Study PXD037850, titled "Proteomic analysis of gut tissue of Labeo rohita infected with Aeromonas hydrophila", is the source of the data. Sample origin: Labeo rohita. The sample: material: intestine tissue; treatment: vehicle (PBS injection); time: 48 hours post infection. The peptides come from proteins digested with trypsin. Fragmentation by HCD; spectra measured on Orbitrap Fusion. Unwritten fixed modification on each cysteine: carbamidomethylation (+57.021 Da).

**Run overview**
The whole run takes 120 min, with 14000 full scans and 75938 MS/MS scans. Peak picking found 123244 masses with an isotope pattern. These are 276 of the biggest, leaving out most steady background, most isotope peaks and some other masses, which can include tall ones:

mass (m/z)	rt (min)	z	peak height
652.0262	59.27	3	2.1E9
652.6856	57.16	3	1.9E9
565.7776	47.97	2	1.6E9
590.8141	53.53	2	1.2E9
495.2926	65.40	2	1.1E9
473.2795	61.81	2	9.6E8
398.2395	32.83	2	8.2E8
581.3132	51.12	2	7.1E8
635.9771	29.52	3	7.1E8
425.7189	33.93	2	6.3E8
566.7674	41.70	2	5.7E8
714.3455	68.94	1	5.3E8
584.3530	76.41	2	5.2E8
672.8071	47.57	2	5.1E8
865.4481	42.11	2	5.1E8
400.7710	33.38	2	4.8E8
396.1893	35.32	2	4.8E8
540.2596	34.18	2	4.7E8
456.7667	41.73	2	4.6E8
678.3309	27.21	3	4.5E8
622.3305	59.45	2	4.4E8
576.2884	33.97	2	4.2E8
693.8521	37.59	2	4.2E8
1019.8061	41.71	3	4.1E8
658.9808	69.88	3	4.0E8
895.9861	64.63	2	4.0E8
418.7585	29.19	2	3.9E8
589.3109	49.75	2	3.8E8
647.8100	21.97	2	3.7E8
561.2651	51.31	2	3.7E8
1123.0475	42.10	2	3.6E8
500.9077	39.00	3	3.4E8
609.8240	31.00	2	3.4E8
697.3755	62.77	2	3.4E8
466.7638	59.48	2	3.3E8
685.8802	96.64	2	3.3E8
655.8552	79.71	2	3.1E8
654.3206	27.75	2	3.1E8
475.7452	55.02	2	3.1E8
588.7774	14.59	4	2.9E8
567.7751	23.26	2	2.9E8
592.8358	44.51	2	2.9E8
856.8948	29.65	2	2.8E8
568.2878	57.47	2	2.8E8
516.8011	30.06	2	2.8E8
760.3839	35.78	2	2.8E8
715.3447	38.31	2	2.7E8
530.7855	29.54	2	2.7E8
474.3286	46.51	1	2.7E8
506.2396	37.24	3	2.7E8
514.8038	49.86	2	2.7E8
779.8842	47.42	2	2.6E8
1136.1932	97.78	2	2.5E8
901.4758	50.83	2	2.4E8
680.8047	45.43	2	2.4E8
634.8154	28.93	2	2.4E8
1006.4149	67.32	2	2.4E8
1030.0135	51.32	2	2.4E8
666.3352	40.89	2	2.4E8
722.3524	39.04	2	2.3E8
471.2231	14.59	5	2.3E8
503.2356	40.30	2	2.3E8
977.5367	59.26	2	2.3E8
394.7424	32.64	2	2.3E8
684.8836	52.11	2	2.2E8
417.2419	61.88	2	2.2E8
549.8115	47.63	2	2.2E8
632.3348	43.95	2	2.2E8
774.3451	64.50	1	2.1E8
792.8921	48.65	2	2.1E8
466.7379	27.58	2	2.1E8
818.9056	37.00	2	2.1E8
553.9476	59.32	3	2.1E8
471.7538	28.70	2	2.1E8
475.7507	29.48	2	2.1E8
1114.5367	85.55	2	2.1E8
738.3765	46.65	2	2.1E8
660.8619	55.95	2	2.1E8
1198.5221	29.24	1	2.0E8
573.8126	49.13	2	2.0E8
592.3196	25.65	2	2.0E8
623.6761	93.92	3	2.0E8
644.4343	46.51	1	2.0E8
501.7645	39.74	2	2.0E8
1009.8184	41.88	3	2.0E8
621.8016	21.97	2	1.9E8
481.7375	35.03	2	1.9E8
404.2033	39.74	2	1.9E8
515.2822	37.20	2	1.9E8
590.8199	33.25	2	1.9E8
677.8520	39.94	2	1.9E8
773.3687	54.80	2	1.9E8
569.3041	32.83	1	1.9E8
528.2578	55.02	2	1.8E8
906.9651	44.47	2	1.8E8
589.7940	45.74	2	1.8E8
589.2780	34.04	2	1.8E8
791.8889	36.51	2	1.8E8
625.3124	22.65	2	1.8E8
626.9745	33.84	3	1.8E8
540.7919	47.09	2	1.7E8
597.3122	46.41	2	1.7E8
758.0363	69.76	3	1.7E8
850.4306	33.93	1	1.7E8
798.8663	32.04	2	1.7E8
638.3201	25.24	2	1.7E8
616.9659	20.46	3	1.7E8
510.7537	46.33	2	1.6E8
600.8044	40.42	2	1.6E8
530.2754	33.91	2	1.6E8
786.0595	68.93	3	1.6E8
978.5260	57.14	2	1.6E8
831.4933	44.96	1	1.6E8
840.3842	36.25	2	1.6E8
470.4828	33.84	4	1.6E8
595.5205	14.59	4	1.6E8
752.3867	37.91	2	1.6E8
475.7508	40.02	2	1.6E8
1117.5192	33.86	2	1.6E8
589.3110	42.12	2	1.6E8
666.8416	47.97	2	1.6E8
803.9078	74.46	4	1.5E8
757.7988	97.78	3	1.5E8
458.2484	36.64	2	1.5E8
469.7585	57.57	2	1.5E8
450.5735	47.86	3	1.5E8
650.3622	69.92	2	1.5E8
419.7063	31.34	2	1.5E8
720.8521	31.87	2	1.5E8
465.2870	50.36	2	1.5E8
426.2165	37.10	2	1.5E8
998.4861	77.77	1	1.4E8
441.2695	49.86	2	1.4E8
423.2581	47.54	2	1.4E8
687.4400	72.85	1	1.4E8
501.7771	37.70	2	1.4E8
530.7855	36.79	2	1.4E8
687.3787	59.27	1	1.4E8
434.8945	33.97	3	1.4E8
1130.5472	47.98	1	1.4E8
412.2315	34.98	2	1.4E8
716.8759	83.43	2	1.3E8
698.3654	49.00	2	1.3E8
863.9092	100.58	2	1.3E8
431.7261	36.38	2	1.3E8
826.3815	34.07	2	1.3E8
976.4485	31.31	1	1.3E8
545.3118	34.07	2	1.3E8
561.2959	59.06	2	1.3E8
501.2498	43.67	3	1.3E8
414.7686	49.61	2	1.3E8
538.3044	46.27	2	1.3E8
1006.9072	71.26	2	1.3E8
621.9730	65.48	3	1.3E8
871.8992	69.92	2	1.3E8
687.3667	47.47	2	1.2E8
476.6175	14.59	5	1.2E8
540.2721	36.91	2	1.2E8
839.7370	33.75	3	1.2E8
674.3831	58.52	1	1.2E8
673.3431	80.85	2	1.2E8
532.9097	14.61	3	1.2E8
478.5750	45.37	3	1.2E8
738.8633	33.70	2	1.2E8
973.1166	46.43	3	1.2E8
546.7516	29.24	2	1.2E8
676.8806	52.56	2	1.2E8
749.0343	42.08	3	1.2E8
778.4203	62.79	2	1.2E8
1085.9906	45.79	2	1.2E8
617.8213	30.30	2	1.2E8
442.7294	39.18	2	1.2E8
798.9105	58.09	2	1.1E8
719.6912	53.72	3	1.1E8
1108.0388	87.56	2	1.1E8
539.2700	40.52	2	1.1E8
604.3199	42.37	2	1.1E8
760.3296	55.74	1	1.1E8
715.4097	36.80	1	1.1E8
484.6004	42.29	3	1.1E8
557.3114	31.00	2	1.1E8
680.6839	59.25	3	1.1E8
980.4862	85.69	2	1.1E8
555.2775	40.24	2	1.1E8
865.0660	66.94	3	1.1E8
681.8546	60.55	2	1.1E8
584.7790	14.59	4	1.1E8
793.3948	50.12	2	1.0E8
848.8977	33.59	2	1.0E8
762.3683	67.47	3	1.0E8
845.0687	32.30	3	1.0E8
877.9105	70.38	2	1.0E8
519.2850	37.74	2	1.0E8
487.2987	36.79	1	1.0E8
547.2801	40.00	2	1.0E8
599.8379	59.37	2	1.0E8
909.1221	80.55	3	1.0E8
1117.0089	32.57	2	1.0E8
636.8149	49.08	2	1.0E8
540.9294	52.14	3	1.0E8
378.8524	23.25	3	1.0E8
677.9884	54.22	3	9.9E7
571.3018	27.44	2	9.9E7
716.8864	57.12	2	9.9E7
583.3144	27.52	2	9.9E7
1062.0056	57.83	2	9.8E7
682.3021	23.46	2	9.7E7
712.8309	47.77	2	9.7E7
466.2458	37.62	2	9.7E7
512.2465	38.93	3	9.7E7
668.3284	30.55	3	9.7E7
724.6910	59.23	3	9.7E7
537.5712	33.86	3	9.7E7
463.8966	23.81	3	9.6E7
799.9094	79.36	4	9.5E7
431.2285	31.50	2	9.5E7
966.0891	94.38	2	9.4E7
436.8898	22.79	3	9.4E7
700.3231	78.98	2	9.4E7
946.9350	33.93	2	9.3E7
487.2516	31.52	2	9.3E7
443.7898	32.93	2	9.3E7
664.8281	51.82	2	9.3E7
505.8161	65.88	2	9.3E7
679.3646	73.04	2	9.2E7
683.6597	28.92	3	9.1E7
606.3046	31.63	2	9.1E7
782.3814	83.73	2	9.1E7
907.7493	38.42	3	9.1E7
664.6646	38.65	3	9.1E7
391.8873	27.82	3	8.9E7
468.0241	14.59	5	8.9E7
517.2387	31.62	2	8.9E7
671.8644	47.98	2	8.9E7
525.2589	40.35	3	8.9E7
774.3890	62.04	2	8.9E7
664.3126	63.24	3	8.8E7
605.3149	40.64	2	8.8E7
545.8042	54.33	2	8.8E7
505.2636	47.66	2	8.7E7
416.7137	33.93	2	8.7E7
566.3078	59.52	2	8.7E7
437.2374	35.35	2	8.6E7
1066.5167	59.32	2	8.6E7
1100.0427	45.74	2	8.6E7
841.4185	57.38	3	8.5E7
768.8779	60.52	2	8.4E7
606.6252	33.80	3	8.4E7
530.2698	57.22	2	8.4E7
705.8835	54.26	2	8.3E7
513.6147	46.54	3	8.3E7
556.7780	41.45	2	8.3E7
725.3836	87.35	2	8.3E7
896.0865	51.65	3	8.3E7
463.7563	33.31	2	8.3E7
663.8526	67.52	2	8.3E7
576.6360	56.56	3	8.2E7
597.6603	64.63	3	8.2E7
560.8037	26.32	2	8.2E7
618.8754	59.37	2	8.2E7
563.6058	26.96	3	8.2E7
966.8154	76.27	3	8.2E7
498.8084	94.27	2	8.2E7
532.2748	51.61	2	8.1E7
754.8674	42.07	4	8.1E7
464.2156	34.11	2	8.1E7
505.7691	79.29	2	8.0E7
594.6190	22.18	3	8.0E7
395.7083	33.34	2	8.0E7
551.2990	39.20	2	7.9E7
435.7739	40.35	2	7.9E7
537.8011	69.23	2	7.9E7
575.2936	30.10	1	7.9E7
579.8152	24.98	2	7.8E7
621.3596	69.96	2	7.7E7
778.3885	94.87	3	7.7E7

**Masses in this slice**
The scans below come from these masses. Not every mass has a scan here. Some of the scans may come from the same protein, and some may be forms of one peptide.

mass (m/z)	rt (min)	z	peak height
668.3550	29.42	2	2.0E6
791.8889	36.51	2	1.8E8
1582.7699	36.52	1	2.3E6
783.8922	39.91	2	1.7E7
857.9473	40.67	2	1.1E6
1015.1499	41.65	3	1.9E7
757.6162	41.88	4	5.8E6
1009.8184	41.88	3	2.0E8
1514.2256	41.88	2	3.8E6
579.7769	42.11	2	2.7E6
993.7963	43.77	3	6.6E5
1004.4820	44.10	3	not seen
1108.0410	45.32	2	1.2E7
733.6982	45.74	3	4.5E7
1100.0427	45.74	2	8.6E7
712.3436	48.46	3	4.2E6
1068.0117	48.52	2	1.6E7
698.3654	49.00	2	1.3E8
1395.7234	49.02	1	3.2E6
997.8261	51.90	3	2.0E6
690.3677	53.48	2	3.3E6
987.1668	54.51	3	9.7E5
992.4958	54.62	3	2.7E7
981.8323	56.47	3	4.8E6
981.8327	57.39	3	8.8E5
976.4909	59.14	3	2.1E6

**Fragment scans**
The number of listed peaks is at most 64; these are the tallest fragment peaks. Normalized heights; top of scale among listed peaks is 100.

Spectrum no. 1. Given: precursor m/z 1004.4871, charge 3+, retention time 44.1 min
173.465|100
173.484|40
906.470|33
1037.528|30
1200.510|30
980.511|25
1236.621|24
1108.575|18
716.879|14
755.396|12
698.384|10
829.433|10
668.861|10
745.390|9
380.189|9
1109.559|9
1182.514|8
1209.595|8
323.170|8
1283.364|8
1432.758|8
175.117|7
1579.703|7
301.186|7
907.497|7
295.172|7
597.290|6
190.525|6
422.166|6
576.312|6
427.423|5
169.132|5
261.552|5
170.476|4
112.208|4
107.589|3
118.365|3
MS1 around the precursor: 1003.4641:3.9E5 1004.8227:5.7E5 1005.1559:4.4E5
Identified fragments: 301.186 [y3], 698.384 [y8], 755.396 [y9], 980.511 [y11], 1037.528 [y12], 1108.575 [y13], 1236.621 [y15], 1432.758 [y17], 716.879 [y17(2+)], 745.390 [y18(2+)], 829.433 [y20(2+)], 906.470 [y22(2+)], 1200.510 [b14], 1579.703 [b19], 1182.514 [b14-H2O], 323.170 [internal APGP], 380.189 [internal PQGP]
Peptide: GETGDSGPKGDAGAPGPAGPVGAAGPQGPAGATGPK
Probability: 90%
Protein: Collagen alpha-1(I) chain (H4Q32_017025, A0ABQ8M7K3)

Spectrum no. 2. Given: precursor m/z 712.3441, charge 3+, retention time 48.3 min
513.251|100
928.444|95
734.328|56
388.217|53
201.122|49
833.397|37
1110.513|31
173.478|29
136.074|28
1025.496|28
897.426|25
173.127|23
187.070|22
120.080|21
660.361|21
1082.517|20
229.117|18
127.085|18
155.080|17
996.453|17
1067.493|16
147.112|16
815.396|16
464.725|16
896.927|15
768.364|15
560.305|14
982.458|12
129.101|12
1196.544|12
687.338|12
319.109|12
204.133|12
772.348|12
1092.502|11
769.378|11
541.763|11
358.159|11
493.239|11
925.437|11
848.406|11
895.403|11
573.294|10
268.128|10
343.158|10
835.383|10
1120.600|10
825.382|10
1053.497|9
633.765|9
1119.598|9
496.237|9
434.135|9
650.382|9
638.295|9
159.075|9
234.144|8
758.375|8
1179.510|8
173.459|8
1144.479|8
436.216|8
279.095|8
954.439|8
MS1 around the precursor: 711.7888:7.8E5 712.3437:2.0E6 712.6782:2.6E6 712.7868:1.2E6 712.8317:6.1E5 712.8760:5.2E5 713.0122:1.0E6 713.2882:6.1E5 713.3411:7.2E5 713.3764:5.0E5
Identified fragments: 147.112 [y1], 388.217 [y4], 573.294 [y6], 687.338 [y7], 758.375 [y8], 815.396 [y9], 928.444 [y10], 464.725 [y10(2+)], 1025.496 [y11], 513.251 [y11(2+)], 1082.517 [y12], 541.763 [y12(2+)], 848.406 [y19(2+)], 896.927 [y20(2+)], 925.437 [y21(2+)], 187.070 [b2], 343.158 [b4], 835.383 [b10], 982.458 [b11], 1053.497 [b12], 1110.513 [b13], 129.101 [y1-H2O], 201.122 [y2-NH3], 268.128 [b3-H2O], 1092.502 [b13-H2O], 159.075 [a2], 127.085 [internal GP-CO], 155.080 [internal GP], 229.117 [internal EV], 436.216 [internal PP[Oxidation]GPA], 493.239 [internal PP[Oxidation]GPAG], 120.080 [Imm-F], 897.426 [y20(2+)+i]
Peptide: GEVGPP[Oxidation]GPAGFAGPP[Oxidation]GANGQP[Oxidation]GAK
Probability: 65%
Protein: Collagen alpha-1(I) chain (H4Q32_017025, A0ABQ8M7K3), if the peptide is right

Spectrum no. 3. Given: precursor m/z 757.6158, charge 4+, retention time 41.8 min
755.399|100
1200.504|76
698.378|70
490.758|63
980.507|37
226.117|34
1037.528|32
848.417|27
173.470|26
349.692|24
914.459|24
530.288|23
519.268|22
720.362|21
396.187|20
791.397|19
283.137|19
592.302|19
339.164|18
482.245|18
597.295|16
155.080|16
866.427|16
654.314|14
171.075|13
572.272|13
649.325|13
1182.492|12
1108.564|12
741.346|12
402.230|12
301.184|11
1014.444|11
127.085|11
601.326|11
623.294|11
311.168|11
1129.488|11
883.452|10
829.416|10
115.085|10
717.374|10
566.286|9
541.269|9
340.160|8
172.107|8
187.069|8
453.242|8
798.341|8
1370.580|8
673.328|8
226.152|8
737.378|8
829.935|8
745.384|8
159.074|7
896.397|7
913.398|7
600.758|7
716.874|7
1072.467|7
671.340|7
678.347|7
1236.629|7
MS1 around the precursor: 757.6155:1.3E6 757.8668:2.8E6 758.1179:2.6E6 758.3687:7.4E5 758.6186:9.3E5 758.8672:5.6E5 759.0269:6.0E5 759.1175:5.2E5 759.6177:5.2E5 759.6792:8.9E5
Compared with scan 1, this peptide measures about 15.99 Da heavier. Recurring here: that scan's y8, y9, y11, y12, y13, y15, y17(2+) and y18(2+). Shifted by that mass, divided by the ion's charge: that scan's y22(2+) to 914.459.
Identified fragments: 301.184 [y3], 402.230 [y4], 530.288 [y6], 601.326 [y7], 698.378 [y8], 349.692 [y8(2+)], 755.399 [y9], 883.452 [y10], 980.507 [y11], 490.758 [y11(2+)], 1037.528 [y12], 519.268 [y12(2+)], 1108.564 [y13], 1236.629 [y15], 716.874 [y17(2+)], 745.384 [y18(2+)], 914.459 [y22(2+)], 187.069 [b2], 1200.504 [b14], 600.758 [b14(2+)], 1370.580 [b16], 798.341 [b19(2+)], 896.397 [b21(2+)], 226.152 [y2-H2O], 866.427 [y10-NH3], 482.245 [y11-NH3(2+)], 1182.492 [b14-H2O], 159.074 [a2], 127.085 [internal GP-CO], 155.080 [internal GP], 171.075 [internal P[Oxidation]G], 226.117 [internal PQ], 283.137 [internal GPQ], 311.168 [internal GPVG], 339.164 [internal AP[Oxidation]GP], 340.160 [internal GPQG], 396.187 [internal P[Oxidation]GPAG], 453.242 [internal PVGAAG], 717.374 [y17(2+)+i]
Peptide: GETGDSGPKGDAGAP[Oxidation]GPAGPVGAAGPQGPAGATGPK
Probability: 70%
Protein: Collagen alpha-1(I) chain (H4Q32_017025, A0ABQ8M7K3), if the peptide is right

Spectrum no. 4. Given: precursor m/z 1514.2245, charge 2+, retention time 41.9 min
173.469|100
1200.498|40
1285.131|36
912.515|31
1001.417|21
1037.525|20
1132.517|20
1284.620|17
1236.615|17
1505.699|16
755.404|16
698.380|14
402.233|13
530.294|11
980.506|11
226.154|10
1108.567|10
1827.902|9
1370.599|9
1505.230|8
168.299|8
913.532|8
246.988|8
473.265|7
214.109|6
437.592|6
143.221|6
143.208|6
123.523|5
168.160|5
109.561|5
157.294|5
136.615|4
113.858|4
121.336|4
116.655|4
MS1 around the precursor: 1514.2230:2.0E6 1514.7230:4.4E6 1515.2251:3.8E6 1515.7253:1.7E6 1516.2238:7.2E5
Identified fragments: 402.233 [y4], 473.265 [y5], 530.294 [y6], 698.380 [y8], 755.404 [y9], 980.506 [y11], 1037.525 [y12], 1108.567 [y13], 1236.615 [y15], 1827.902 [y22], 1284.620 [y31(2+)], 1001.417 [b11], 1200.498 [b14], 1370.599 [b16], 226.154 [y2-H2O], 1505.230 [p-H2O(2+)], 1505.699 [p-NH3(2+)], 1285.131 [y31(2+)+i]
Peptide: GETGDSGPKGDAGAP[Oxidation]GPAGPVGAAGPQGPAGATGPK
Probability: 30%
Protein: Collagen alpha-1(I) chain (H4Q32_017025, A0ABQ8M7K3), if the peptide is right

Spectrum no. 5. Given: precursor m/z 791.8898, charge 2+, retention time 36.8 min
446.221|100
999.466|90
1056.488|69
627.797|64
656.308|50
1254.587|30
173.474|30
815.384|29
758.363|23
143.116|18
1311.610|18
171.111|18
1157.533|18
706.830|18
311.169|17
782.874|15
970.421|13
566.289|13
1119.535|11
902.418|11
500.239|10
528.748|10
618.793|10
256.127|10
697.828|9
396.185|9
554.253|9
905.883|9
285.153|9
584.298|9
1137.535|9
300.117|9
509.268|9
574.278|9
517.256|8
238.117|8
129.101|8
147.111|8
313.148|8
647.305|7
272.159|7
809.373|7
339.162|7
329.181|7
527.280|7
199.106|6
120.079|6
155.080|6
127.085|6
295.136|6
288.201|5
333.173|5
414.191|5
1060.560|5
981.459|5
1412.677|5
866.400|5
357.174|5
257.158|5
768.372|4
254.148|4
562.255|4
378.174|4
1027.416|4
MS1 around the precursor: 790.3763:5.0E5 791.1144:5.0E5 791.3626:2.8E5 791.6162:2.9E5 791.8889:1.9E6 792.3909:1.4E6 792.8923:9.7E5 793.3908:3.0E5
Identified fragments: 147.111 [y1], 333.173 [y3], 446.221 [y4], 517.256 [y5], 574.278 [y6], 758.363 [y8], 815.384 [y9], 902.418 [y10], 999.466 [y11], 500.239 [y11(2+)], 1056.488 [y12], 528.748 [y12(2+)], 1157.533 [y13], 1254.587 [y14], 627.797 [y14(2+)], 1311.610 [y15], 656.308 [y15(2+)], 706.830 [y16(2+)], 171.111 [b2], 272.159 [b3], 329.181 [b4], 527.280 [b6], 584.298 [b7], 1137.535 [b14], 129.101 [y1-H2O], 981.459 [y11-H2O], 618.793 [y14-H2O(2+)], 647.305 [y15-H2O(2+)], 697.828 [y16-H2O(2+)], 254.148 [b3-H2O], 311.169 [b4-H2O], 509.268 [b6-H2O], 566.289 [b7-H2O], 1119.535 [b14-H2O], 143.116 [a2], 782.874 [p-H2O(2+)], 127.085 [internal GP-CO], 155.080 [internal GP], 199.106 [internal PT], 238.117 [internal TGP-H2O], 256.127 [internal TGP], 300.117 [internal P[Oxidation]GE], 313.148 [internal GPTG], 339.162 [internal PSGP], 357.174 [internal TGPT]
Peptide: GLTGPTGPSGPSGAP[Oxidation]GEK
Probability: 90%
Protein: Collagen alpha-1(I) chain (H4Q32_017025, A0ABQ8M7K3)

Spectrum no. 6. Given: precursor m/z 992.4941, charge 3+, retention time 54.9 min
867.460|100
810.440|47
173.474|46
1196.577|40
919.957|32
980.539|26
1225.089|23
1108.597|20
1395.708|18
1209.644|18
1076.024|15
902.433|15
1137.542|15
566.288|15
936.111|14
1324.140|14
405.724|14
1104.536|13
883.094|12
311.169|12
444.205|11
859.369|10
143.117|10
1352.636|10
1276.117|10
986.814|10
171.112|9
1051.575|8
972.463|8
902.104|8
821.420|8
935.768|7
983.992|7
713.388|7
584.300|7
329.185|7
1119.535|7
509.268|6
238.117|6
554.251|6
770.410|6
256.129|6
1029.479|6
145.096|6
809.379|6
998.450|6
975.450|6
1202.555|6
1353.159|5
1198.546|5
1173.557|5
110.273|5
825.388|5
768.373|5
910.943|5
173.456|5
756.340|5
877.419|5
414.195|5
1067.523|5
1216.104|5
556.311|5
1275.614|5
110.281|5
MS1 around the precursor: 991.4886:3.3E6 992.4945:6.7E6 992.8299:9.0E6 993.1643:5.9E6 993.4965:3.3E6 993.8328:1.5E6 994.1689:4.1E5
Identified fragments: -
Peptide: no peptide assigned

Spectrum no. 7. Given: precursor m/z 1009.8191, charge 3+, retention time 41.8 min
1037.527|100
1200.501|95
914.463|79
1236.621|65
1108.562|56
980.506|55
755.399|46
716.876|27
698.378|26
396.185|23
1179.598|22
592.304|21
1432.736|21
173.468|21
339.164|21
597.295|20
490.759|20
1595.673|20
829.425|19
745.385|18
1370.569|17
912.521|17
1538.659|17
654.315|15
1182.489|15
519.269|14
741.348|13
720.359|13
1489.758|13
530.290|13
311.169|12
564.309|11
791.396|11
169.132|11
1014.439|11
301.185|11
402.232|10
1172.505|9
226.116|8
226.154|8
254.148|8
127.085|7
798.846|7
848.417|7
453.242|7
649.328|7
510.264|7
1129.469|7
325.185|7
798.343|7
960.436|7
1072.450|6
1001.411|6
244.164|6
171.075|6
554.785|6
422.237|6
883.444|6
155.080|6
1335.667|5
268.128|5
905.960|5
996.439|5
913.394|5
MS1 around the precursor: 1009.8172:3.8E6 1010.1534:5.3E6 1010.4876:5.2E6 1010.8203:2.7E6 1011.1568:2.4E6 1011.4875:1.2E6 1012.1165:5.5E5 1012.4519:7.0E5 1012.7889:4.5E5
Compared with scan 1, this peptide measures about 16.00 Da heavier. Recurring here: scan 1's y11, y12, y13, y15, y17, y17(2+), y18(2+) and y20(2+). Shifted by that mass, divided by the ion's charge: scan 1's b19 to 1595.673, y22(2+) to 914.463.
Identified fragments: 244.164 [y2], 301.185 [y3], 402.232 [y4], 530.290 [y6], 698.378 [y8], 755.399 [y9], 980.506 [y11], 490.759 [y11(2+)], 1037.527 [y12], 519.269 [y12(2+)], 1108.562 [y13], 554.785 [y13(2+)], 1179.598 [y14], 1236.621 [y15], 1432.736 [y17], 716.876 [y17(2+)], 1489.758 [y18], 745.385 [y18(2+)], 829.425 [y20(2+)], 914.463 [y22(2+)], 1001.411 [b11], 1072.450 [b12], 1129.469 [b13], 1200.501 [b14], 1370.569 [b16], 1538.659 [b18], 1595.673 [b19], 798.343 [b19(2+)], 960.436 [b23(2+)], 226.154 [y2-H2O], 510.264 [y12-H2O(2+)], 905.960 [y22-NH3(2+)], 1182.489 [b14-H2O], 1172.505 [a14], 127.085 [internal GP-CO], 155.080 [internal GP], 171.075 [internal P[Oxidation]G], 226.116 [internal PQ], 254.148 [internal GPV], 268.128 [internal P[Oxidation]GP], 311.169 [internal GPVG], 325.185 [internal AGPV], 339.164 [internal AP[Oxidation]GP], 396.185 [internal P[Oxidation]GPAG], 422.237 [internal PAGPV], 453.242 [internal PVGAAG], 798.846 [b19(2+)+i]
Peptide: GETGDSGPKGDAGAP[Oxidation]GPAGPVGAAGPQGPAGATGPK
Probability: 75%
Protein: Collagen alpha-1(I) chain (H4Q32_017025, A0ABQ8M7K3), if the peptide is right

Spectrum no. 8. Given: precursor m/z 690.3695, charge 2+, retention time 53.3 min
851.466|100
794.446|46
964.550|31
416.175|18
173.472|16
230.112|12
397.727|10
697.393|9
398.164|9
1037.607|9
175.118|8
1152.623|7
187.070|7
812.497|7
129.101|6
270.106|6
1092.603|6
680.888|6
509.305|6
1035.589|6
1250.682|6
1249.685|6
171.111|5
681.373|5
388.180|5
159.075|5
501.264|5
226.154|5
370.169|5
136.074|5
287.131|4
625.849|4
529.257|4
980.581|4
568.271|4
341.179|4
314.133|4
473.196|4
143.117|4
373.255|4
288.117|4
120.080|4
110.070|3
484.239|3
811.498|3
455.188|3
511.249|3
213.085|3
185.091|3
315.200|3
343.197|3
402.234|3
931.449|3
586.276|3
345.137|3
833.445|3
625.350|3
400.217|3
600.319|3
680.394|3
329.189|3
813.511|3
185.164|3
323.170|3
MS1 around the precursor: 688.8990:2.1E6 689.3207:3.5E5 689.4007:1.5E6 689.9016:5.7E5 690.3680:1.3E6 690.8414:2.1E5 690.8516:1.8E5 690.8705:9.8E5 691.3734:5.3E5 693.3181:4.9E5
Identified fragments: 175.118 [y1], 329.189 [y3], 697.393 [y7], 794.446 [y8], 397.727 [y8(2+)], 851.466 [y9], 964.550 [y10], 1035.589 [y11], 1092.603 [y12], 187.070 [b2], 288.117 [b3], 345.137 [b4], 416.175 [b5], 529.257 [b6], 586.276 [b7], 270.106 [b3-H2O], 398.164 [b5-H2O], 511.249 [b6-H2O], 568.271 [b7-H2O], 159.075 [a2], 388.180 [a5], 501.264 [a6], 143.117 [internal IG-CO], 171.111 [internal IG], 230.112 [internal TGA], 343.197 [internal TGAI]
Peptide: GETGAIGPPGLTGPR
Probability: 99%
Protein: Collagen alpha-1(I) chain (H4Q32_017025, A0ABQ8M7K3)

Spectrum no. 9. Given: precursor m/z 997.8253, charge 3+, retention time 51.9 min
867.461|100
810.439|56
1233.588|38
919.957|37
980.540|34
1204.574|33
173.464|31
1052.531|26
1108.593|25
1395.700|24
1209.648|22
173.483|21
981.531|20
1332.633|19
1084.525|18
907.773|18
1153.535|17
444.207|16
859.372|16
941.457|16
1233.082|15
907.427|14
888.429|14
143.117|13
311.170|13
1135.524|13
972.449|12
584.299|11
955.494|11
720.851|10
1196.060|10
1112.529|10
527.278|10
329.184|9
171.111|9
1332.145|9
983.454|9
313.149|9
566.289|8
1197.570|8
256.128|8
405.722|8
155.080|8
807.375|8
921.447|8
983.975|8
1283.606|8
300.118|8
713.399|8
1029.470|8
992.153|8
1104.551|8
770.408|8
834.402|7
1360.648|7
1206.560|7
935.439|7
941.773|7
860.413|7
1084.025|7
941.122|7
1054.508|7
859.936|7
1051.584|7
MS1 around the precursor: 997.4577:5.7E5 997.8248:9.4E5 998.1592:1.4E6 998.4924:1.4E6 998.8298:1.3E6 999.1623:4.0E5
Identified fragments: -
Peptide: no reliable match

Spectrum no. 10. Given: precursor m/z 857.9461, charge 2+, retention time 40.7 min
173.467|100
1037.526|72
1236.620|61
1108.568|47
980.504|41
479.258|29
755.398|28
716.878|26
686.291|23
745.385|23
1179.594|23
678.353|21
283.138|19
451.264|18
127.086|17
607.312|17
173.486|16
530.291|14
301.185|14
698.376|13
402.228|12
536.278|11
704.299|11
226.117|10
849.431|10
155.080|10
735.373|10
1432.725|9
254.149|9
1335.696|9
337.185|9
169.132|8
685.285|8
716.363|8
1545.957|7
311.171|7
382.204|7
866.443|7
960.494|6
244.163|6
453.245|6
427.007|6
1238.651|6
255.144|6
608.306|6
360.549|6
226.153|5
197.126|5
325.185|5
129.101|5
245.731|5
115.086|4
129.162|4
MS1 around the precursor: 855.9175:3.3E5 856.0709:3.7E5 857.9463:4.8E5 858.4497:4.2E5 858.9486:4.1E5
Compared with scan 1, the neutral mass is about 1296.56 Da lighter. Recurring here: that scan's y8, y9, y11, y12, y13, y15, y17(2+) and y18(2+). Shifted by that mass: scan 1's b19 to 283.138 (b4 here).
Identified fragments: 244.163 [y2], 301.185 [y3], 402.228 [y4], 530.291 [y6], 698.376 [y8], 755.398 [y9], 980.504 [y11], 1037.526 [y12], 1108.568 [y13], 1179.594 [y14], 1236.620 [y15], 1335.696 [y16], 1432.725 [y17], 716.878 [y17(2+)], 745.385 [y18(2+)], 155.080 [b2], 226.117 [b3], 283.138 [b4], 479.258 [b6], 536.278 [b7], 607.312 [b8], 678.353 [b9], 735.373 [b10], 960.494 [b12], 129.101 [y1-H2O], 226.153 [y2-H2O], 866.443 [y10-NH3], 127.086 [a2], 255.144 [a4], 451.264 [a6], 849.431 [p-NH3(2+)], 169.132 [internal PV-CO], 197.126 [internal PV], 254.149 [internal GPV], 311.171 [internal GPVG], 325.185 [internal AGPV], 453.245 [internal PVGAAG]
Peptide: GPAGPVGAAGPQGPAGATGPK
Probability: 99%
Protein: Collagen alpha-1(I) chain (H4Q32_017025, A0ABQ8M7K3)

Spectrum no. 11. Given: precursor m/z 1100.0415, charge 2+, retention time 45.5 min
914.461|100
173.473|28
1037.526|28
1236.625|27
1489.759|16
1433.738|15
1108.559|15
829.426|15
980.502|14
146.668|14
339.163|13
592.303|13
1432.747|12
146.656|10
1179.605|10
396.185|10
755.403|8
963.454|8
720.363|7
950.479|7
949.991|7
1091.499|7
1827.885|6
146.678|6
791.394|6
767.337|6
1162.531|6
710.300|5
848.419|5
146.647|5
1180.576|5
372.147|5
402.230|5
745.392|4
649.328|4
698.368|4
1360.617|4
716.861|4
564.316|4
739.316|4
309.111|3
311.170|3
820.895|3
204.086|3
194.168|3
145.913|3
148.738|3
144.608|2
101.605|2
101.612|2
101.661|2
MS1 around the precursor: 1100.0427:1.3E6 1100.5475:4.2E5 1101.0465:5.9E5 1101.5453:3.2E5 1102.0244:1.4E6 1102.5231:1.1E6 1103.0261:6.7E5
Identified fragments: 402.230 [y4], 698.368 [y8], 755.403 [y9], 980.502 [y11], 1037.526 [y12], 1108.559 [y13], 1179.605 [y14], 1236.625 [y15], 1432.747 [y17], 716.861 [y17(2+)], 1489.759 [y18], 745.392 [y18(2+)], 829.426 [y20(2+)], 1827.885 [y22], 914.461 [y22(2+)], 949.991 [y23(2+)], 372.147 [b5], 710.300 [b9], 767.337 [b10], 963.454 [b12], 1091.499 [b14], 1162.531 [b15], 311.170 [internal GPVG], 339.163 [internal AP[Oxidation]GP], 396.185 [internal P[Oxidation]GPAG], 1433.738 [y17+i]
Peptide: GDAGAP[Oxidation]GPAGPVGAAGPQGPAGATGPK
Probability: 40%
Protein: Collagen alpha-1(I) chain (H4Q32_017025, A0ABQ8M7K3), if the peptide is right

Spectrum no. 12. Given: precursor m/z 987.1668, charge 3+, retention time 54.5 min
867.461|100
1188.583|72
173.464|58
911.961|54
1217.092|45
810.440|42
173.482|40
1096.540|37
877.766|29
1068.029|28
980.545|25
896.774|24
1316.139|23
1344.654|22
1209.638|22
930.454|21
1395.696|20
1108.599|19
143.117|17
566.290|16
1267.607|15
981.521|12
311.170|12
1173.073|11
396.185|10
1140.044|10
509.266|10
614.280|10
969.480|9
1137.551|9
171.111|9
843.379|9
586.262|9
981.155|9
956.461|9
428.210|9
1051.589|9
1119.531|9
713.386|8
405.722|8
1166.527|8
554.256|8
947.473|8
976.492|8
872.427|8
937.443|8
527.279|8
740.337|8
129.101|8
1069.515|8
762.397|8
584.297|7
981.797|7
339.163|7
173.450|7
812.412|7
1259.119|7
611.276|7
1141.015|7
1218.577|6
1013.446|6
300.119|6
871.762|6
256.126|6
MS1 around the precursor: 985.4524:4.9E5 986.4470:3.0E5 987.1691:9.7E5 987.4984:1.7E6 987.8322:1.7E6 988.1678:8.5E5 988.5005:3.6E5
Relative to scan 5, this peptide measures about 1376.71 Da heavier. Shared peaks include that scan's b2, b6, b7 and b14. Shifted by that mass, divided by the ion's charge: that scan's y11(2+) to 1188.583 (y26(2+) here), y12(2+) to 1217.092 (y27(2+) here).
Identified fragments: 713.386 [y7], 810.440 [y8], 405.722 [y8(2+)], 867.461 [y9], 980.545 [y10], 1051.589 [y11], 1108.599 [y12], 1209.638 [y13], 1395.696 [y15], 762.397 [y16(2+)], 911.961 [y19(2+)], 947.473 [y20(2+)], 1068.029 [y23(2+)], 1096.540 [y24(2+)], 1140.044 [y25(2+)], 1188.583 [y26(2+)], 1217.092 [y27(2+)], 1267.607 [y28(2+)], 896.774 [y30(3+)], 930.454 [y31(3+)], 171.111 [b2], 527.279 [b6], 584.297 [b7], 1137.551 [b14], 1316.139 [b30(2+)], 1344.654 [b31(2+)], 1259.119 [y28-NH3(2+)], 311.170 [b4-H2O], 509.266 [b6-H2O], 566.290 [b7-H2O], 1119.531 [b14-H2O], 143.117 [a2], 981.155 [p-H2O(3+)], 256.126 [internal TGP], 300.119 [internal P[Oxidation]GE], 339.163 [internal PSGP], 428.210 [internal P[Oxidation]GEK]
Peptide: GLTGPTGPSGPSGAP[Oxidation]GEKGETGAIGPP[Oxidation]GLTGPR
Probability: 65%
Protein: Collagen alpha-1(I) chain (H4Q32_017025, A0ABQ8M7K3), if the peptide is right

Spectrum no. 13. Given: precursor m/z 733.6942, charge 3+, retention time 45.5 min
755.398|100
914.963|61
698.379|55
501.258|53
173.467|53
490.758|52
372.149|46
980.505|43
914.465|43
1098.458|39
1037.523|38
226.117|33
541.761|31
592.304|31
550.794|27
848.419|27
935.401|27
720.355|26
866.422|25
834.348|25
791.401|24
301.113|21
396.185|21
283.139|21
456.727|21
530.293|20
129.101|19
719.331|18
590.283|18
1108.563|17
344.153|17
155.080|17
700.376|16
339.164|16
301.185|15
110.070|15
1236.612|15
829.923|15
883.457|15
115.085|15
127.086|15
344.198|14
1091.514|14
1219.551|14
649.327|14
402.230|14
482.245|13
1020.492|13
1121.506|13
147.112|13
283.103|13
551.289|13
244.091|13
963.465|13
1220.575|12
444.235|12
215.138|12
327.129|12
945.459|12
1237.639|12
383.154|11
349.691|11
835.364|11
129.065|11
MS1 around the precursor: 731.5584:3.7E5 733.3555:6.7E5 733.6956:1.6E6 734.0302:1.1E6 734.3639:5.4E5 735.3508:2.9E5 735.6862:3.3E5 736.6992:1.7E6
Identified fragments: 147.112 [y1], 301.185 [y3], 402.230 [y4], 530.293 [y6], 698.379 [y8], 349.691 [y8(2+)], 755.398 [y9], 883.457 [y10], 980.505 [y11], 490.758 [y11(2+)], 1037.523 [y12], 1108.563 [y13], 1236.612 [y15], 914.465 [y22(2+)], 244.091 [b3], 301.113 [b4], 372.149 [b5], 963.465 [b12], 1020.492 [b13], 1091.514 [b14], 1219.551 [b16], 129.101 [y1-H2O], 866.422 [y10-NH3], 482.245 [y11-NH3(2+)], 283.103 [b4-H2O], 945.459 [b12-H2O], 344.153 [a5], 127.086 [internal GP-CO], 129.065 [internal AG], 155.080 [internal GP], 226.117 [internal PQ], 283.139 [internal GPQ], 339.164 [internal AP[Oxidation]GP], 396.185 [internal P[Oxidation]GPAG], 914.963 [y22(2+)+i]
Peptide: GDAGAP[Oxidation]GPAGPVGAAGPQGPAGATGPK
Probability: 30%
Protein: Collagen alpha-1(I) chain (H4Q32_017025, A0ABQ8M7K3), if the peptide is right

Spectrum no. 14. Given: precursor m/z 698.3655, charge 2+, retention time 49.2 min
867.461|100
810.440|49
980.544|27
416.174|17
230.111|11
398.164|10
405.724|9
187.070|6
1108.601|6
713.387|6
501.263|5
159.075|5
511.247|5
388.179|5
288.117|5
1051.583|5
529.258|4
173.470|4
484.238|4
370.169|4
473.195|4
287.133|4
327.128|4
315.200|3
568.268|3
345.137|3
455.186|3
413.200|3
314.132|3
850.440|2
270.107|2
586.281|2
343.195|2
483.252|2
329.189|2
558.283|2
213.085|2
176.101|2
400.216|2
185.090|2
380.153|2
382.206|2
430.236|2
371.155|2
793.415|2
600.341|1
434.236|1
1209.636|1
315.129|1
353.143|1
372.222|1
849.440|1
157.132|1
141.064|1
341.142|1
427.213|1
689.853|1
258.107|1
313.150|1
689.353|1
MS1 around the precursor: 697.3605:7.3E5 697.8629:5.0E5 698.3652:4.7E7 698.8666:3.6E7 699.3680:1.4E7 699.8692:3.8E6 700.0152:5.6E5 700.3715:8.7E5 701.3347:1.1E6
Compared with scan 8, the neutral mass is about 15.99 Da heavier. Recurring here: that scan's b2, b3, b4, b5, b6, b7 and y3. Shifted by that mass, divided by the ion's charge: scan 8's y7 to 713.387, y8 to 810.440, y8(2+) to 405.724, y9 to 867.461, y10 to 980.544.
Identified fragments: 329.189 [y3], 430.236 [y4], 600.341 [y6], 713.387 [y7], 810.440 [y8], 405.724 [y8(2+)], 867.461 [y9], 434.236 [y9(2+)], 980.544 [y10], 1051.583 [y11], 1108.601 [y12], 187.070 [b2], 288.117 [b3], 345.137 [b4], 416.174 [b5], 529.258 [b6], 586.281 [b7], 793.415 [y8-NH3], 850.440 [y9-NH3], 270.107 [b3-H2O], 327.128 [b4-H2O], 398.164 [b5-H2O], 511.247 [b6-H2O], 568.268 [b7-H2O], 159.075 [a2], 388.179 [a5], 501.263 [a6], 558.283 [a7], 689.353 [p-H2O(2+)], 230.111 [internal TGA], 343.195 [internal TGAI], 689.853 [p-H2O(2+)+i]
Peptide: GETGAIGPP[Oxidation]GLTGPR
Probability: 90%
Protein: Collagen alpha-1(I) chain (H4Q32_017025, A0ABQ8M7K3)

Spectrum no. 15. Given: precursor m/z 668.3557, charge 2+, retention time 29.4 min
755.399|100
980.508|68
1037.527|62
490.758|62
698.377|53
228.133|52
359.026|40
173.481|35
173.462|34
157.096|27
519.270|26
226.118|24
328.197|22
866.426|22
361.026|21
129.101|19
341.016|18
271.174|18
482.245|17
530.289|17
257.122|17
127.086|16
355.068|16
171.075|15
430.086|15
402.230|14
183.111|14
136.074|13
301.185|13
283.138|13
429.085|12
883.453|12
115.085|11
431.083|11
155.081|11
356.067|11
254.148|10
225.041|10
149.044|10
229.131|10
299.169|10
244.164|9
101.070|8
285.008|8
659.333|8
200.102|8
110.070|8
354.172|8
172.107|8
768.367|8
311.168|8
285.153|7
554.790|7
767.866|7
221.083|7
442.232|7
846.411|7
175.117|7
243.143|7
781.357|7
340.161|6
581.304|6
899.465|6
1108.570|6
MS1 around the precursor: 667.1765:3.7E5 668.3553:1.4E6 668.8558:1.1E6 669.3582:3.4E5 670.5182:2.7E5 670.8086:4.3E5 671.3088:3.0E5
Compared with scan 10, the neutral mass is about 379.18 Da lighter. The peaks in common include that scan's y3, y4, y6, y8, y9, y11, y12 and y13. Moved by the same mass: that scan's b7 to 157.096 (b2 here), b8 to 228.133 (b3 here), b9 to 299.169 (b4 here), b12 to 581.304 (b7 here).
Identified fragments: 244.164 [y2], 301.185 [y3], 402.230 [y4], 530.289 [y6], 698.377 [y8], 755.399 [y9], 883.453 [y10], 442.232 [y10(2+)], 980.508 [y11], 490.758 [y11(2+)], 1037.527 [y12], 519.270 [y12(2+)], 1108.570 [y13], 554.790 [y13(2+)], 157.096 [b2], 228.133 [b3], 299.169 [b4], 581.304 [b7], 866.426 [y10-NH3], 482.245 [y11-NH3(2+)], 846.411 [b11-NH3], 129.101 [a2], 271.174 [a4], 127.086 [internal GP-CO], 155.081 [internal GP], 200.102 [internal GAA], 226.118 [internal PQ], 257.122 [internal GAAG], 283.138 [internal GPQ], 340.161 [internal GPQG], 354.172 [internal AGPQ], 101.070 [Imm-Q]
Peptide: VGAAGPQGPAGATGPK
Probability: 99%
Protein: Collagen alpha-1(I) chain (H4Q32_017025, A0ABQ8M7K3)

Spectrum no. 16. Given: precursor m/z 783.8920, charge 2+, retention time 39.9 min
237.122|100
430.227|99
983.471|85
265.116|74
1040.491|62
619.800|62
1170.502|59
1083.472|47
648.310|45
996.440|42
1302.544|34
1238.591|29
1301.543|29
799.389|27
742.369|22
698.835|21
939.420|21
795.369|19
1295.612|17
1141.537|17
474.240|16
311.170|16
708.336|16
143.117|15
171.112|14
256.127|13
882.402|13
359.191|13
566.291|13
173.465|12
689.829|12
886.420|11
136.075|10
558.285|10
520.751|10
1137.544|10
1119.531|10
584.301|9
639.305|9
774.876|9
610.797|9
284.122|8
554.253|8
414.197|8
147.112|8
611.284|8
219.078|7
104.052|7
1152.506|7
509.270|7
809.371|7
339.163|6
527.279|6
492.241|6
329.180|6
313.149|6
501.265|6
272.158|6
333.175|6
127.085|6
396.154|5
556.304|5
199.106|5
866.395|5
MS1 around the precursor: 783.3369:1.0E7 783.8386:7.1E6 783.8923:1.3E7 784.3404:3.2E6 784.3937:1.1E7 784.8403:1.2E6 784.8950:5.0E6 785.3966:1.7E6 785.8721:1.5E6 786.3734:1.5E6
Relative to scan 5, the neutral mass is about 16.00 Da lighter. The peaks in common include that scan's b2, b3, b4, b6, b7, b14, y1 and y3. Shifted by that mass: that scan's y4 to 430.227, y5 to 501.265, y6 to 558.285, y8 to 742.369, y9 to 799.389.
Identified fragments: 147.112 [y1], 333.175 [y3], 430.227 [y4], 501.265 [y5], 558.285 [y6], 742.369 [y8], 799.389 [y9], 886.420 [y10], 983.471 [y11], 492.241 [y11(2+)], 1040.491 [y12], 520.751 [y12(2+)], 1141.537 [y13], 1238.591 [y14], 619.800 [y14(2+)], 1295.612 [y15], 648.310 [y15(2+)], 698.835 [y16(2+)], 171.112 [b2], 272.158 [b3], 329.180 [b4], 527.279 [b6], 584.301 [b7], 1137.544 [b14], 610.797 [y14-H2O(2+)], 611.284 [y14-NH3(2+)], 639.305 [y15-H2O(2+)], 689.829 [y16-H2O(2+)], 311.170 [b4-H2O], 509.270 [b6-H2O], 566.291 [b7-H2O], 1119.531 [b14-H2O], 143.117 [a2], 556.304 [a7], 774.876 [p-H2O(2+)], 199.106 [internal PT], 256.127 [internal TGP], 284.122 [internal PGE], 313.149 [internal GPTG], 339.163 [internal PSGP]
Peptide: GLTGPTGPSGPSGAPGEK
Probability: 99%
Protein: Collagen alpha-1(I) chain (H4Q32_017025, A0ABQ8M7K3)
Looks chimeric with: TYMSSGGSSSFGGGAGR (2+), giving 265.116 [b2], 396.154 [b3], 474.240 [y6], 708.336 [y8], 795.369 [y9], 882.402 [y10], 939.420 [y11], 996.440 [y12], 1083.472 [y13], 1170.502 [y14], 1301.543 [y15]

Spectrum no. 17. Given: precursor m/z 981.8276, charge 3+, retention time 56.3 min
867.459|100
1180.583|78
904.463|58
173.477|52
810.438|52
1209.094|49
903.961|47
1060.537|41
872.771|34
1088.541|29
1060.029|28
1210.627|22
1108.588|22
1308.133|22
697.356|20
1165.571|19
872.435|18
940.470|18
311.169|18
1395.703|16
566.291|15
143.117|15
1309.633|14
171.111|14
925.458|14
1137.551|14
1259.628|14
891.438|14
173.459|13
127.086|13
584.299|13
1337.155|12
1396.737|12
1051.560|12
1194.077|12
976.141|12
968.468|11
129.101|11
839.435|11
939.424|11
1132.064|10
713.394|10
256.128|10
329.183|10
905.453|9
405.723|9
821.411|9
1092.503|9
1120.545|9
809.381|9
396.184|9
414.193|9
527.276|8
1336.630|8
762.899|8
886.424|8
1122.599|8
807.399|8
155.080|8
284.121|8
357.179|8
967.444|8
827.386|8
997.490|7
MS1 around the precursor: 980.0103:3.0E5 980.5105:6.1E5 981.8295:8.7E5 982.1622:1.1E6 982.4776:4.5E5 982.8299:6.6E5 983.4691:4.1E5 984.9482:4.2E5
Identified fragments: 713.394 [y7], 810.438 [y8], 405.723 [y8(2+)], 867.459 [y9], 1108.588 [y12], 1395.703 [y15], 903.961 [y19(2+)], 1060.029 [y23(2+)], 1088.541 [y24(2+)], 1132.064 [y25(2+)], 1180.583 [y26(2+)], 1209.094 [y27(2+)], 1259.628 [y28(2+)], 891.438 [y30(3+)], 171.111 [b2], 329.183 [b4], 527.276 [b6], 584.299 [b7], 1137.551 [b14], 1308.133 [b30(2+)], 1336.630 [b31(2+)], 311.169 [b4-H2O], 566.291 [b7-H2O], 807.399 [b10-H2O], 143.117 [a2], 976.141 [p-NH3(3+)], 127.086 [internal GP-CO], 155.080 [internal GP], 256.128 [internal TGP], 284.121 [internal PGE], 904.463 [y19(2+)+i], 1060.537 [y23(2+)+i]
Peptide: GLTGPTGPSGPSGAPGEKGETGAIGPP[Oxidation]GLTGPR
Probability: 35%
Protein: Collagen alpha-1(I) chain (H4Q32_017025, A0ABQ8M7K3), if the peptide is right

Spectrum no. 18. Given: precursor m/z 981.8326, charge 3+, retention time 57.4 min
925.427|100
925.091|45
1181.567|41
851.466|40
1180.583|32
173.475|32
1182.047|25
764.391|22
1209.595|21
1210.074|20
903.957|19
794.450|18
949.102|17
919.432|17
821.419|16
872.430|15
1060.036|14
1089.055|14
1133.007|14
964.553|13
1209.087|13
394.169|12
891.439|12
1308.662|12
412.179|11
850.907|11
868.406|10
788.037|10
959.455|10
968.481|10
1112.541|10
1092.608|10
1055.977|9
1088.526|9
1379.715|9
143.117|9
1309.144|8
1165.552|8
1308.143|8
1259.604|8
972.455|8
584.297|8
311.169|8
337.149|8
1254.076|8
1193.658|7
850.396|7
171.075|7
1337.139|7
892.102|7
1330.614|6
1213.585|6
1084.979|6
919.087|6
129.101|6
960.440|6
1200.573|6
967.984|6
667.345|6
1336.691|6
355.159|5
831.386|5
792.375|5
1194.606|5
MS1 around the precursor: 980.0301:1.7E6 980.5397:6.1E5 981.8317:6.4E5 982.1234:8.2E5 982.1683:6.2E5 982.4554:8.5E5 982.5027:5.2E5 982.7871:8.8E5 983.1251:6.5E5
Identified fragments: 794.450 [y8], 851.466 [y9], 964.553 [y10], 1092.608 [y12], 1193.658 [y13], 1379.715 [y15], 903.957 [y19(2+)], 967.984 [y21(2+)], 1060.036 [y23(2+)], 1088.526 [y24(2+)], 1180.583 [y26(2+)], 1209.087 [y27(2+)], 1259.604 [y28(2+)], 891.439 [y30(3+)], 584.297 [b7], 1308.143 [b30(2+)], 1200.573 [y27-NH3(2+)], 311.169 [b4-H2O], 143.117 [a2], 968.481 [y21(2+)+i], 1209.595 [y27(2+)+i]
Peptide: GLTGPTGPSGPSGAP[Oxidation]GEKGETGAIGPPGLTGPR
Probability: 40%
Protein: Collagen alpha-1(I) chain (H4Q32_017025, A0ABQ8M7K3), if the peptide is right

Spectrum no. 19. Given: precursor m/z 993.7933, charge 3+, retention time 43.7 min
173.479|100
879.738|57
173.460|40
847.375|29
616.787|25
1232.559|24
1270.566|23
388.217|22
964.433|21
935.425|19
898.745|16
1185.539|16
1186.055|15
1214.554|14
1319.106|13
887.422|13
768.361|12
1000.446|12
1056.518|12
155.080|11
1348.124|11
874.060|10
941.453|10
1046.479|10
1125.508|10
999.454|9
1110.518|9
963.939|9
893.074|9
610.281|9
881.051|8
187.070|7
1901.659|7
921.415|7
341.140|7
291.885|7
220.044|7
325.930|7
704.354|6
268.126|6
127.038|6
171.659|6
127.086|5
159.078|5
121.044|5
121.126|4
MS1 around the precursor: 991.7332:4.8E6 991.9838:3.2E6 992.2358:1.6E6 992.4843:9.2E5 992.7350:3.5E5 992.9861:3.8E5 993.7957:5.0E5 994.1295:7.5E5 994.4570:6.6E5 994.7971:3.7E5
Identified fragments: 388.217 [y4], 847.375 [y9], 935.425 [y20(2+)], 963.939 [y21(2+)], 999.454 [y22(2+)], 1185.539 [y26(2+)], 1270.566 [y28(2+)], 1319.106 [y29(2+)], 898.745 [y30(3+)], 187.070 [b2], 610.281 [b7], 1110.518 [b13], 268.126 [b3-H2O], 159.078 [a2]
Peptide: GEVGPP[Oxidation]GPAGFAGP[Oxidation]P[Oxidation]GANGQP[Oxidation]GAKGETGDSGPK
Probability: 30%
Competing matches: GEVGPP[Oxidation]GPAGFAGPP[Oxidation]GANGQP[Oxidation]GAKGETGDSGP[Oxidation]K (prob. 10%)
The site of the modification is ambiguous.
Protein: Collagen alpha-1(I) chain (H4Q32_017025, A0ABQ8M7K3), if the peptide is right

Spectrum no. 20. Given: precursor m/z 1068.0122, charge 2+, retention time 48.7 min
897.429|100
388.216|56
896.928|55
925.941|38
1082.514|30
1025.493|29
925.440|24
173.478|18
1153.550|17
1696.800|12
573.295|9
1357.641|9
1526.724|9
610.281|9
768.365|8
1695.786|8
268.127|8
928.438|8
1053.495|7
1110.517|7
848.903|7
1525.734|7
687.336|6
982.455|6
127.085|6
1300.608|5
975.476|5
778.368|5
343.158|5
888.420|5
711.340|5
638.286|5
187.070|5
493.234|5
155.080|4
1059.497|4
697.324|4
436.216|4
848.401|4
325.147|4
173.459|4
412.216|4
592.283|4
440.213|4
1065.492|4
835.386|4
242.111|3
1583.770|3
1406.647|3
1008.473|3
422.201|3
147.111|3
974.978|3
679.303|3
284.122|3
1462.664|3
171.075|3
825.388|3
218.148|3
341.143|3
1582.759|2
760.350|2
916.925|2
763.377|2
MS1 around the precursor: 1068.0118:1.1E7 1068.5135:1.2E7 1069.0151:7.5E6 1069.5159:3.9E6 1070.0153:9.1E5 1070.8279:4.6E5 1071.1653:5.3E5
Identified fragments: 147.111 [y1], 218.148 [y2], 388.216 [y4], 573.295 [y6], 687.336 [y7], 928.438 [y10], 1025.493 [y11], 1082.514 [y12], 1153.550 [y13], 1300.608 [y14], 1357.641 [y15], 1525.734 [y17], 763.377 [y17(2+)], 1582.759 [y18], 1695.786 [y19], 848.401 [y19(2+)], 896.928 [y20(2+)], 925.440 [y21(2+)], 974.978 [y22(2+)], 187.070 [b2], 343.158 [b4], 440.213 [b5], 610.281 [b7], 778.368 [b9], 835.386 [b10], 982.455 [b11], 1053.495 [b12], 1110.517 [b13], 1008.473 [y11-NH3], 1065.492 [y12-NH3], 888.420 [y20-NH3(2+)], 916.925 [y21-NH3(2+)], 268.127 [b3-H2O], 325.147 [b4-H2O], 422.201 [b5-H2O], 760.350 [b9-H2O], 412.216 [a5], 1059.497 [p-NH3(2+)], 127.085 [internal GP-CO], 155.080 [internal GP], 171.075 [internal P[Oxidation]G], 242.111 [internal QP[Oxidation]], 436.216 [internal PP[Oxidation]GPA], 493.234 [internal PP[Oxidation]GPAG], 848.903 [y19(2+)+i], 897.429 [y20(2+)+i], 925.941 [y21(2+)+i], 975.476 [y22(2+)+i], 1583.770 [y18+i], 1696.800 [y19+i]
Peptide: GEVGPP[Oxidation]GPAGFAGPP[Oxidation]GANGQP[Oxidation]GAK
Probability: 75%
Protein: Collagen alpha-1(I) chain (H4Q32_017025, A0ABQ8M7K3), if the peptide is right

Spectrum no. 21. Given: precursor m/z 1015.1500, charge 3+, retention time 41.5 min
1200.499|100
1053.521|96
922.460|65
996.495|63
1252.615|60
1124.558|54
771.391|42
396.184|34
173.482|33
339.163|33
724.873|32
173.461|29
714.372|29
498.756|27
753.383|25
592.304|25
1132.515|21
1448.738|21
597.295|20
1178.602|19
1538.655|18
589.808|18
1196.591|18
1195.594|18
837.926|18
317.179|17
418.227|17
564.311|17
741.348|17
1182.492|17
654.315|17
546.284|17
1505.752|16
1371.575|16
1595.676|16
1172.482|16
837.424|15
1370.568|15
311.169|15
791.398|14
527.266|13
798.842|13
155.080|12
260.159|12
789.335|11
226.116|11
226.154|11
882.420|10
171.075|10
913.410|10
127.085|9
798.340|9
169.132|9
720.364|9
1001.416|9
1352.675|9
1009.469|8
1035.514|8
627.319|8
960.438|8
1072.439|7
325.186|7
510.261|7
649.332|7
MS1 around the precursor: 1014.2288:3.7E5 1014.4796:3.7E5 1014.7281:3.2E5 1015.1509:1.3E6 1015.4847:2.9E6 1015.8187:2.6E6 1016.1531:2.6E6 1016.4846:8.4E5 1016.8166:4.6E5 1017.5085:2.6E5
Identified fragments: 260.159 [y2], 317.179 [y3], 418.227 [y4], 546.284 [y6], 714.372 [y8], 771.391 [y9], 996.495 [y11], 498.756 [y11(2+)], 1053.521 [y12], 527.266 [y12(2+)], 1124.558 [y13], 1195.594 [y14], 1252.615 [y15], 1448.738 [y17], 724.873 [y17(2+)], 1505.752 [y18], 753.383 [y18(2+)], 837.424 [y20(2+)], 922.460 [y22(2+)], 1001.416 [b11], 1072.439 [b12], 1200.499 [b14], 1370.568 [b16], 1538.655 [b18], 1595.676 [b19], 798.340 [b19(2+)], 960.438 [b23(2+)], 882.420 [y10-NH3], 1035.514 [y12-H2O], 1182.492 [b14-H2O], 789.335 [b19-H2O(2+)], 1009.469 [p-NH3(3+)], 127.085 [internal GP-CO], 155.080 [internal GP], 171.075 [internal P[Oxidation]G], 226.116 [internal PQ], 226.154 [internal PK], 311.169 [internal GPVG], 325.186 [internal AGPV], 339.163 [internal AP[Oxidation]GP], 396.184 [internal P[Oxidation]GPAG], 798.842 [b19(2+)+i], 837.926 [y20(2+)+i], 1196.591 [y14+i], 1371.575 [b16+i]
Peptide: GETGDSGPKGDAGAP[Oxidation]GPAGPVGAAGPQGPAGATGP[Oxidation]K
Probability: 40%
Protein: Collagen alpha-1(I) chain (H4Q32_017025, A0ABQ8M7K3), if the peptide is right

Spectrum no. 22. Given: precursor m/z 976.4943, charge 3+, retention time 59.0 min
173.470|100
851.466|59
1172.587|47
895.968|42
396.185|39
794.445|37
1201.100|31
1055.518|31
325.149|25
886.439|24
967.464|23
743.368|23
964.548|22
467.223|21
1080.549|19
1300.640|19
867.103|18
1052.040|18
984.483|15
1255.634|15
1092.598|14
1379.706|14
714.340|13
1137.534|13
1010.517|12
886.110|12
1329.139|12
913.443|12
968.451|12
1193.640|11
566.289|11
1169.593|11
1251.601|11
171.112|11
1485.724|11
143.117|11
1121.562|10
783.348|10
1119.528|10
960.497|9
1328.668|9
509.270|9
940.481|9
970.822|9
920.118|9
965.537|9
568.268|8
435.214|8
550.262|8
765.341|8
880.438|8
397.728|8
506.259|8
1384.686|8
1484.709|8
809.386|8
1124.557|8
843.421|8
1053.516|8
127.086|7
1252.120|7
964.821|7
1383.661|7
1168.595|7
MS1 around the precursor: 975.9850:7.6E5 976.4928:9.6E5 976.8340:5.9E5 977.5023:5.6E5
Compared with scan 16, this peptide measures about 1360.69 Da heavier. Shared peaks include that scan's b2 and b14. Shifted by that mass, divided by the ion's charge: scan 16's y11(2+) to 1172.587 (y26(2+) here), y12(2+) to 1201.100 (y27(2+) here).
Identified fragments: 794.445 [y8], 397.728 [y8(2+)], 851.466 [y9], 964.548 [y10], 1092.598 [y12], 1193.640 [y13], 1379.706 [y15], 895.968 [y19(2+)], 1052.040 [y23(2+)], 1080.549 [y24(2+)], 1172.587 [y26(2+)], 1201.100 [y27(2+)], 886.110 [y30(3+)], 171.112 [b2], 1137.534 [b14], 1328.668 [b31(2+)], 509.270 [b6-H2O], 566.289 [b7-H2O], 1119.528 [b14-H2O], 143.117 [a2], 970.822 [p-NH3(3+)], 467.223 [internal PSGAPG], 886.439 [y30(3+)+i]
Peptide: GLTGPTGPSGPSGAPGEKGETGAIGPPGLTGPR
Probability: 90%
Protein: Collagen alpha-1(I) chain (H4Q32_017025, A0ABQ8M7K3)

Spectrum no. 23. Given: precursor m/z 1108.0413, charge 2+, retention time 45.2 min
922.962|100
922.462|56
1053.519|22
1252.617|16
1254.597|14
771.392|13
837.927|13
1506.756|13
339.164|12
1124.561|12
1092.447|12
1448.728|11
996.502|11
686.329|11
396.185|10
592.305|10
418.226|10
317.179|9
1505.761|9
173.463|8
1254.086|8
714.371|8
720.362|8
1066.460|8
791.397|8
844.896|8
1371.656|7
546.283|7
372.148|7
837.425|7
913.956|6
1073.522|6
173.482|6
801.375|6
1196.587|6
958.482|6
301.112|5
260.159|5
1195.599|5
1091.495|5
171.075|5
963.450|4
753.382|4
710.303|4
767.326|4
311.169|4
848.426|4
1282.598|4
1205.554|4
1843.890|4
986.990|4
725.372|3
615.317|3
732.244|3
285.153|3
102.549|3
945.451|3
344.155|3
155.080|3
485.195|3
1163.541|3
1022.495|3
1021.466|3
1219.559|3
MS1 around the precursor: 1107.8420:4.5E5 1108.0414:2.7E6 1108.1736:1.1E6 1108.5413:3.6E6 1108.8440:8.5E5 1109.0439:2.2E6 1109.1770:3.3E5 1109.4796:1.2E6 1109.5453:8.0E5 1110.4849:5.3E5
Identified fragments: 260.159 [y2], 317.179 [y3], 418.226 [y4], 546.283 [y6], 714.371 [y8], 771.392 [y9], 996.502 [y11], 1053.519 [y12], 1124.561 [y13], 1195.599 [y14], 1252.617 [y15], 1448.728 [y17], 1505.761 [y18], 753.382 [y18(2+)], 837.425 [y20(2+)], 922.462 [y22(2+)], 301.112 [b4], 372.148 [b5], 485.195 [b6], 710.303 [b9], 767.326 [b10], 963.450 [b12], 1091.495 [b14], 1219.559 [b16], 913.956 [y22-NH3(2+)], 344.155 [a5], 155.080 [internal GP], 171.075 [internal P[Oxidation]G], 311.169 [internal GPVG], 339.164 [internal AP[Oxidation]GP], 396.185 [internal P[Oxidation]GPAG], 922.962 [y22(2+)+i], 1506.756 [y18+i]
Peptide: GDAGAP[Oxidation]GPAGPVGAAGPQGPAGATGP[Oxidation]K
Probability: 75%
Protein: Collagen alpha-1(I) chain (H4Q32_017025, A0ABQ8M7K3), if the peptide is right

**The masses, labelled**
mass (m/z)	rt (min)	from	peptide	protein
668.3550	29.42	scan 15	VGAAGPQGPAGATGPK	Collagen alpha-1(I) chain (A0ABQ8M7K3)
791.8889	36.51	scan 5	GLTGPTGPSGPSGAP[Oxidation]GEK	Collagen alpha-1(I) chain (A0ABQ8M7K3)
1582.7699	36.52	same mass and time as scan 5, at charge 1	GLTGPTGPSGPSGAP[Oxidation]GEK	Collagen alpha-1(I) chain (A0ABQ8M7K3)
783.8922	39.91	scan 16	GLTGPTGPSGPSGAPGEK	Collagen alpha-1(I) chain (A0ABQ8M7K3)
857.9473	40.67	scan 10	GPAGPVGAAGPQGPAGATGPK	Collagen alpha-1(I) chain (A0ABQ8M7K3)
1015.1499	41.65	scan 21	GETGDSGPKGDAGAP[Oxidation]GPAGPVGAAGPQGPAGATGP[Oxidation]K (only a guess)	Collagen alpha-1(I) chain (A0ABQ8M7K3), if the peptide is right
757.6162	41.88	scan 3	GETGDSGPKGDAGAP[Oxidation]GPAGPVGAAGPQGPAGATGPK (uncertain)	Collagen alpha-1(I) chain (A0ABQ8M7K3), if the peptide is right
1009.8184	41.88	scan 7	GETGDSGPKGDAGAP[Oxidation]GPAGPVGAAGPQGPAGATGPK (uncertain)	Collagen alpha-1(I) chain (A0ABQ8M7K3), if the peptide is right
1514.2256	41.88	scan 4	GETGDSGPKGDAGAP[Oxidation]GPAGPVGAAGPQGPAGATGPK (only a guess)	Collagen alpha-1(I) chain (A0ABQ8M7K3), if the peptide is right
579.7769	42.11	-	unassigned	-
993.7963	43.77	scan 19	GEVGPP[Oxidation]GPAGFAGP[Oxidation]P[Oxidation]GANGQP[Oxidation]GAKGETGDSGPK (only a guess)	Collagen alpha-1(I) chain (A0ABQ8M7K3), if the peptide is right
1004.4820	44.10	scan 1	GETGDSGPKGDAGAPGPAGPVGAAGPQGPAGATGPK	Collagen alpha-1(I) chain (A0ABQ8M7K3)
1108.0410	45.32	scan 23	GDAGAP[Oxidation]GPAGPVGAAGPQGPAGATGP[Oxidation]K (uncertain)	Collagen alpha-1(I) chain (A0ABQ8M7K3), if the peptide is right
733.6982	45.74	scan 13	GDAGAP[Oxidation]GPAGPVGAAGPQGPAGATGPK (only a guess)	Collagen alpha-1(I) chain (A0ABQ8M7K3), if the peptide is right
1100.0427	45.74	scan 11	GDAGAP[Oxidation]GPAGPVGAAGPQGPAGATGPK (only a guess)	Collagen alpha-1(I) chain (A0ABQ8M7K3), if the peptide is right
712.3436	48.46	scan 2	GEVGPP[Oxidation]GPAGFAGPP[Oxidation]GANGQP[Oxidation]GAK (uncertain)	Collagen alpha-1(I) chain (A0ABQ8M7K3), if the peptide is right
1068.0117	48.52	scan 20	GEVGPP[Oxidation]GPAGFAGPP[Oxidation]GANGQP[Oxidation]GAK (uncertain)	Collagen alpha-1(I) chain (A0ABQ8M7K3), if the peptide is right
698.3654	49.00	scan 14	GETGAIGPP[Oxidation]GLTGPR	Collagen alpha-1(I) chain (A0ABQ8M7K3)
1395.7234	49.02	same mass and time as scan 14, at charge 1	GETGAIGPP[Oxidation]GLTGPR	Collagen alpha-1(I) chain (A0ABQ8M7K3)
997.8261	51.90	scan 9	unassigned	-
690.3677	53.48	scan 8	GETGAIGPPGLTGPR	Collagen alpha-1(I) chain (A0ABQ8M7K3)
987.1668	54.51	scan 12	GLTGPTGPSGPSGAP[Oxidation]GEKGETGAIGPP[Oxidation]GLTGPR (uncertain)	Collagen alpha-1(I) chain (A0ABQ8M7K3), if the peptide is right
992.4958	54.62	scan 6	unassigned	-
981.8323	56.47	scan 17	GLTGPTGPSGPSGAPGEKGETGAIGPP[Oxidation]GLTGPR (only a guess)	Collagen alpha-1(I) chain (A0ABQ8M7K3), if the peptide is right
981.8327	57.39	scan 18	GLTGPTGPSGPSGAP[Oxidation]GEKGETGAIGPPGLTGPR (only a guess)	Collagen alpha-1(I) chain (A0ABQ8M7K3), if the peptide is right
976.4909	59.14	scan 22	GLTGPTGPSGPSGAPGEKGETGAIGPPGLTGPR	Collagen alpha-1(I) chain (A0ABQ8M7K3)

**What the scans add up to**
- Scans 1, 5, 8, 10, 14, 15, 16 and 22: 6 peptides of Collagen alpha-1(I) chain (H4Q32_017025, A0ABQ8M7K3). These scans cover residues 745-777 and 808-843 of its 1468 residues. Scans 2, 3, 4, 7, 11, 12, 13, 17, 18, 19, 20, 21 and 23 may belong here too.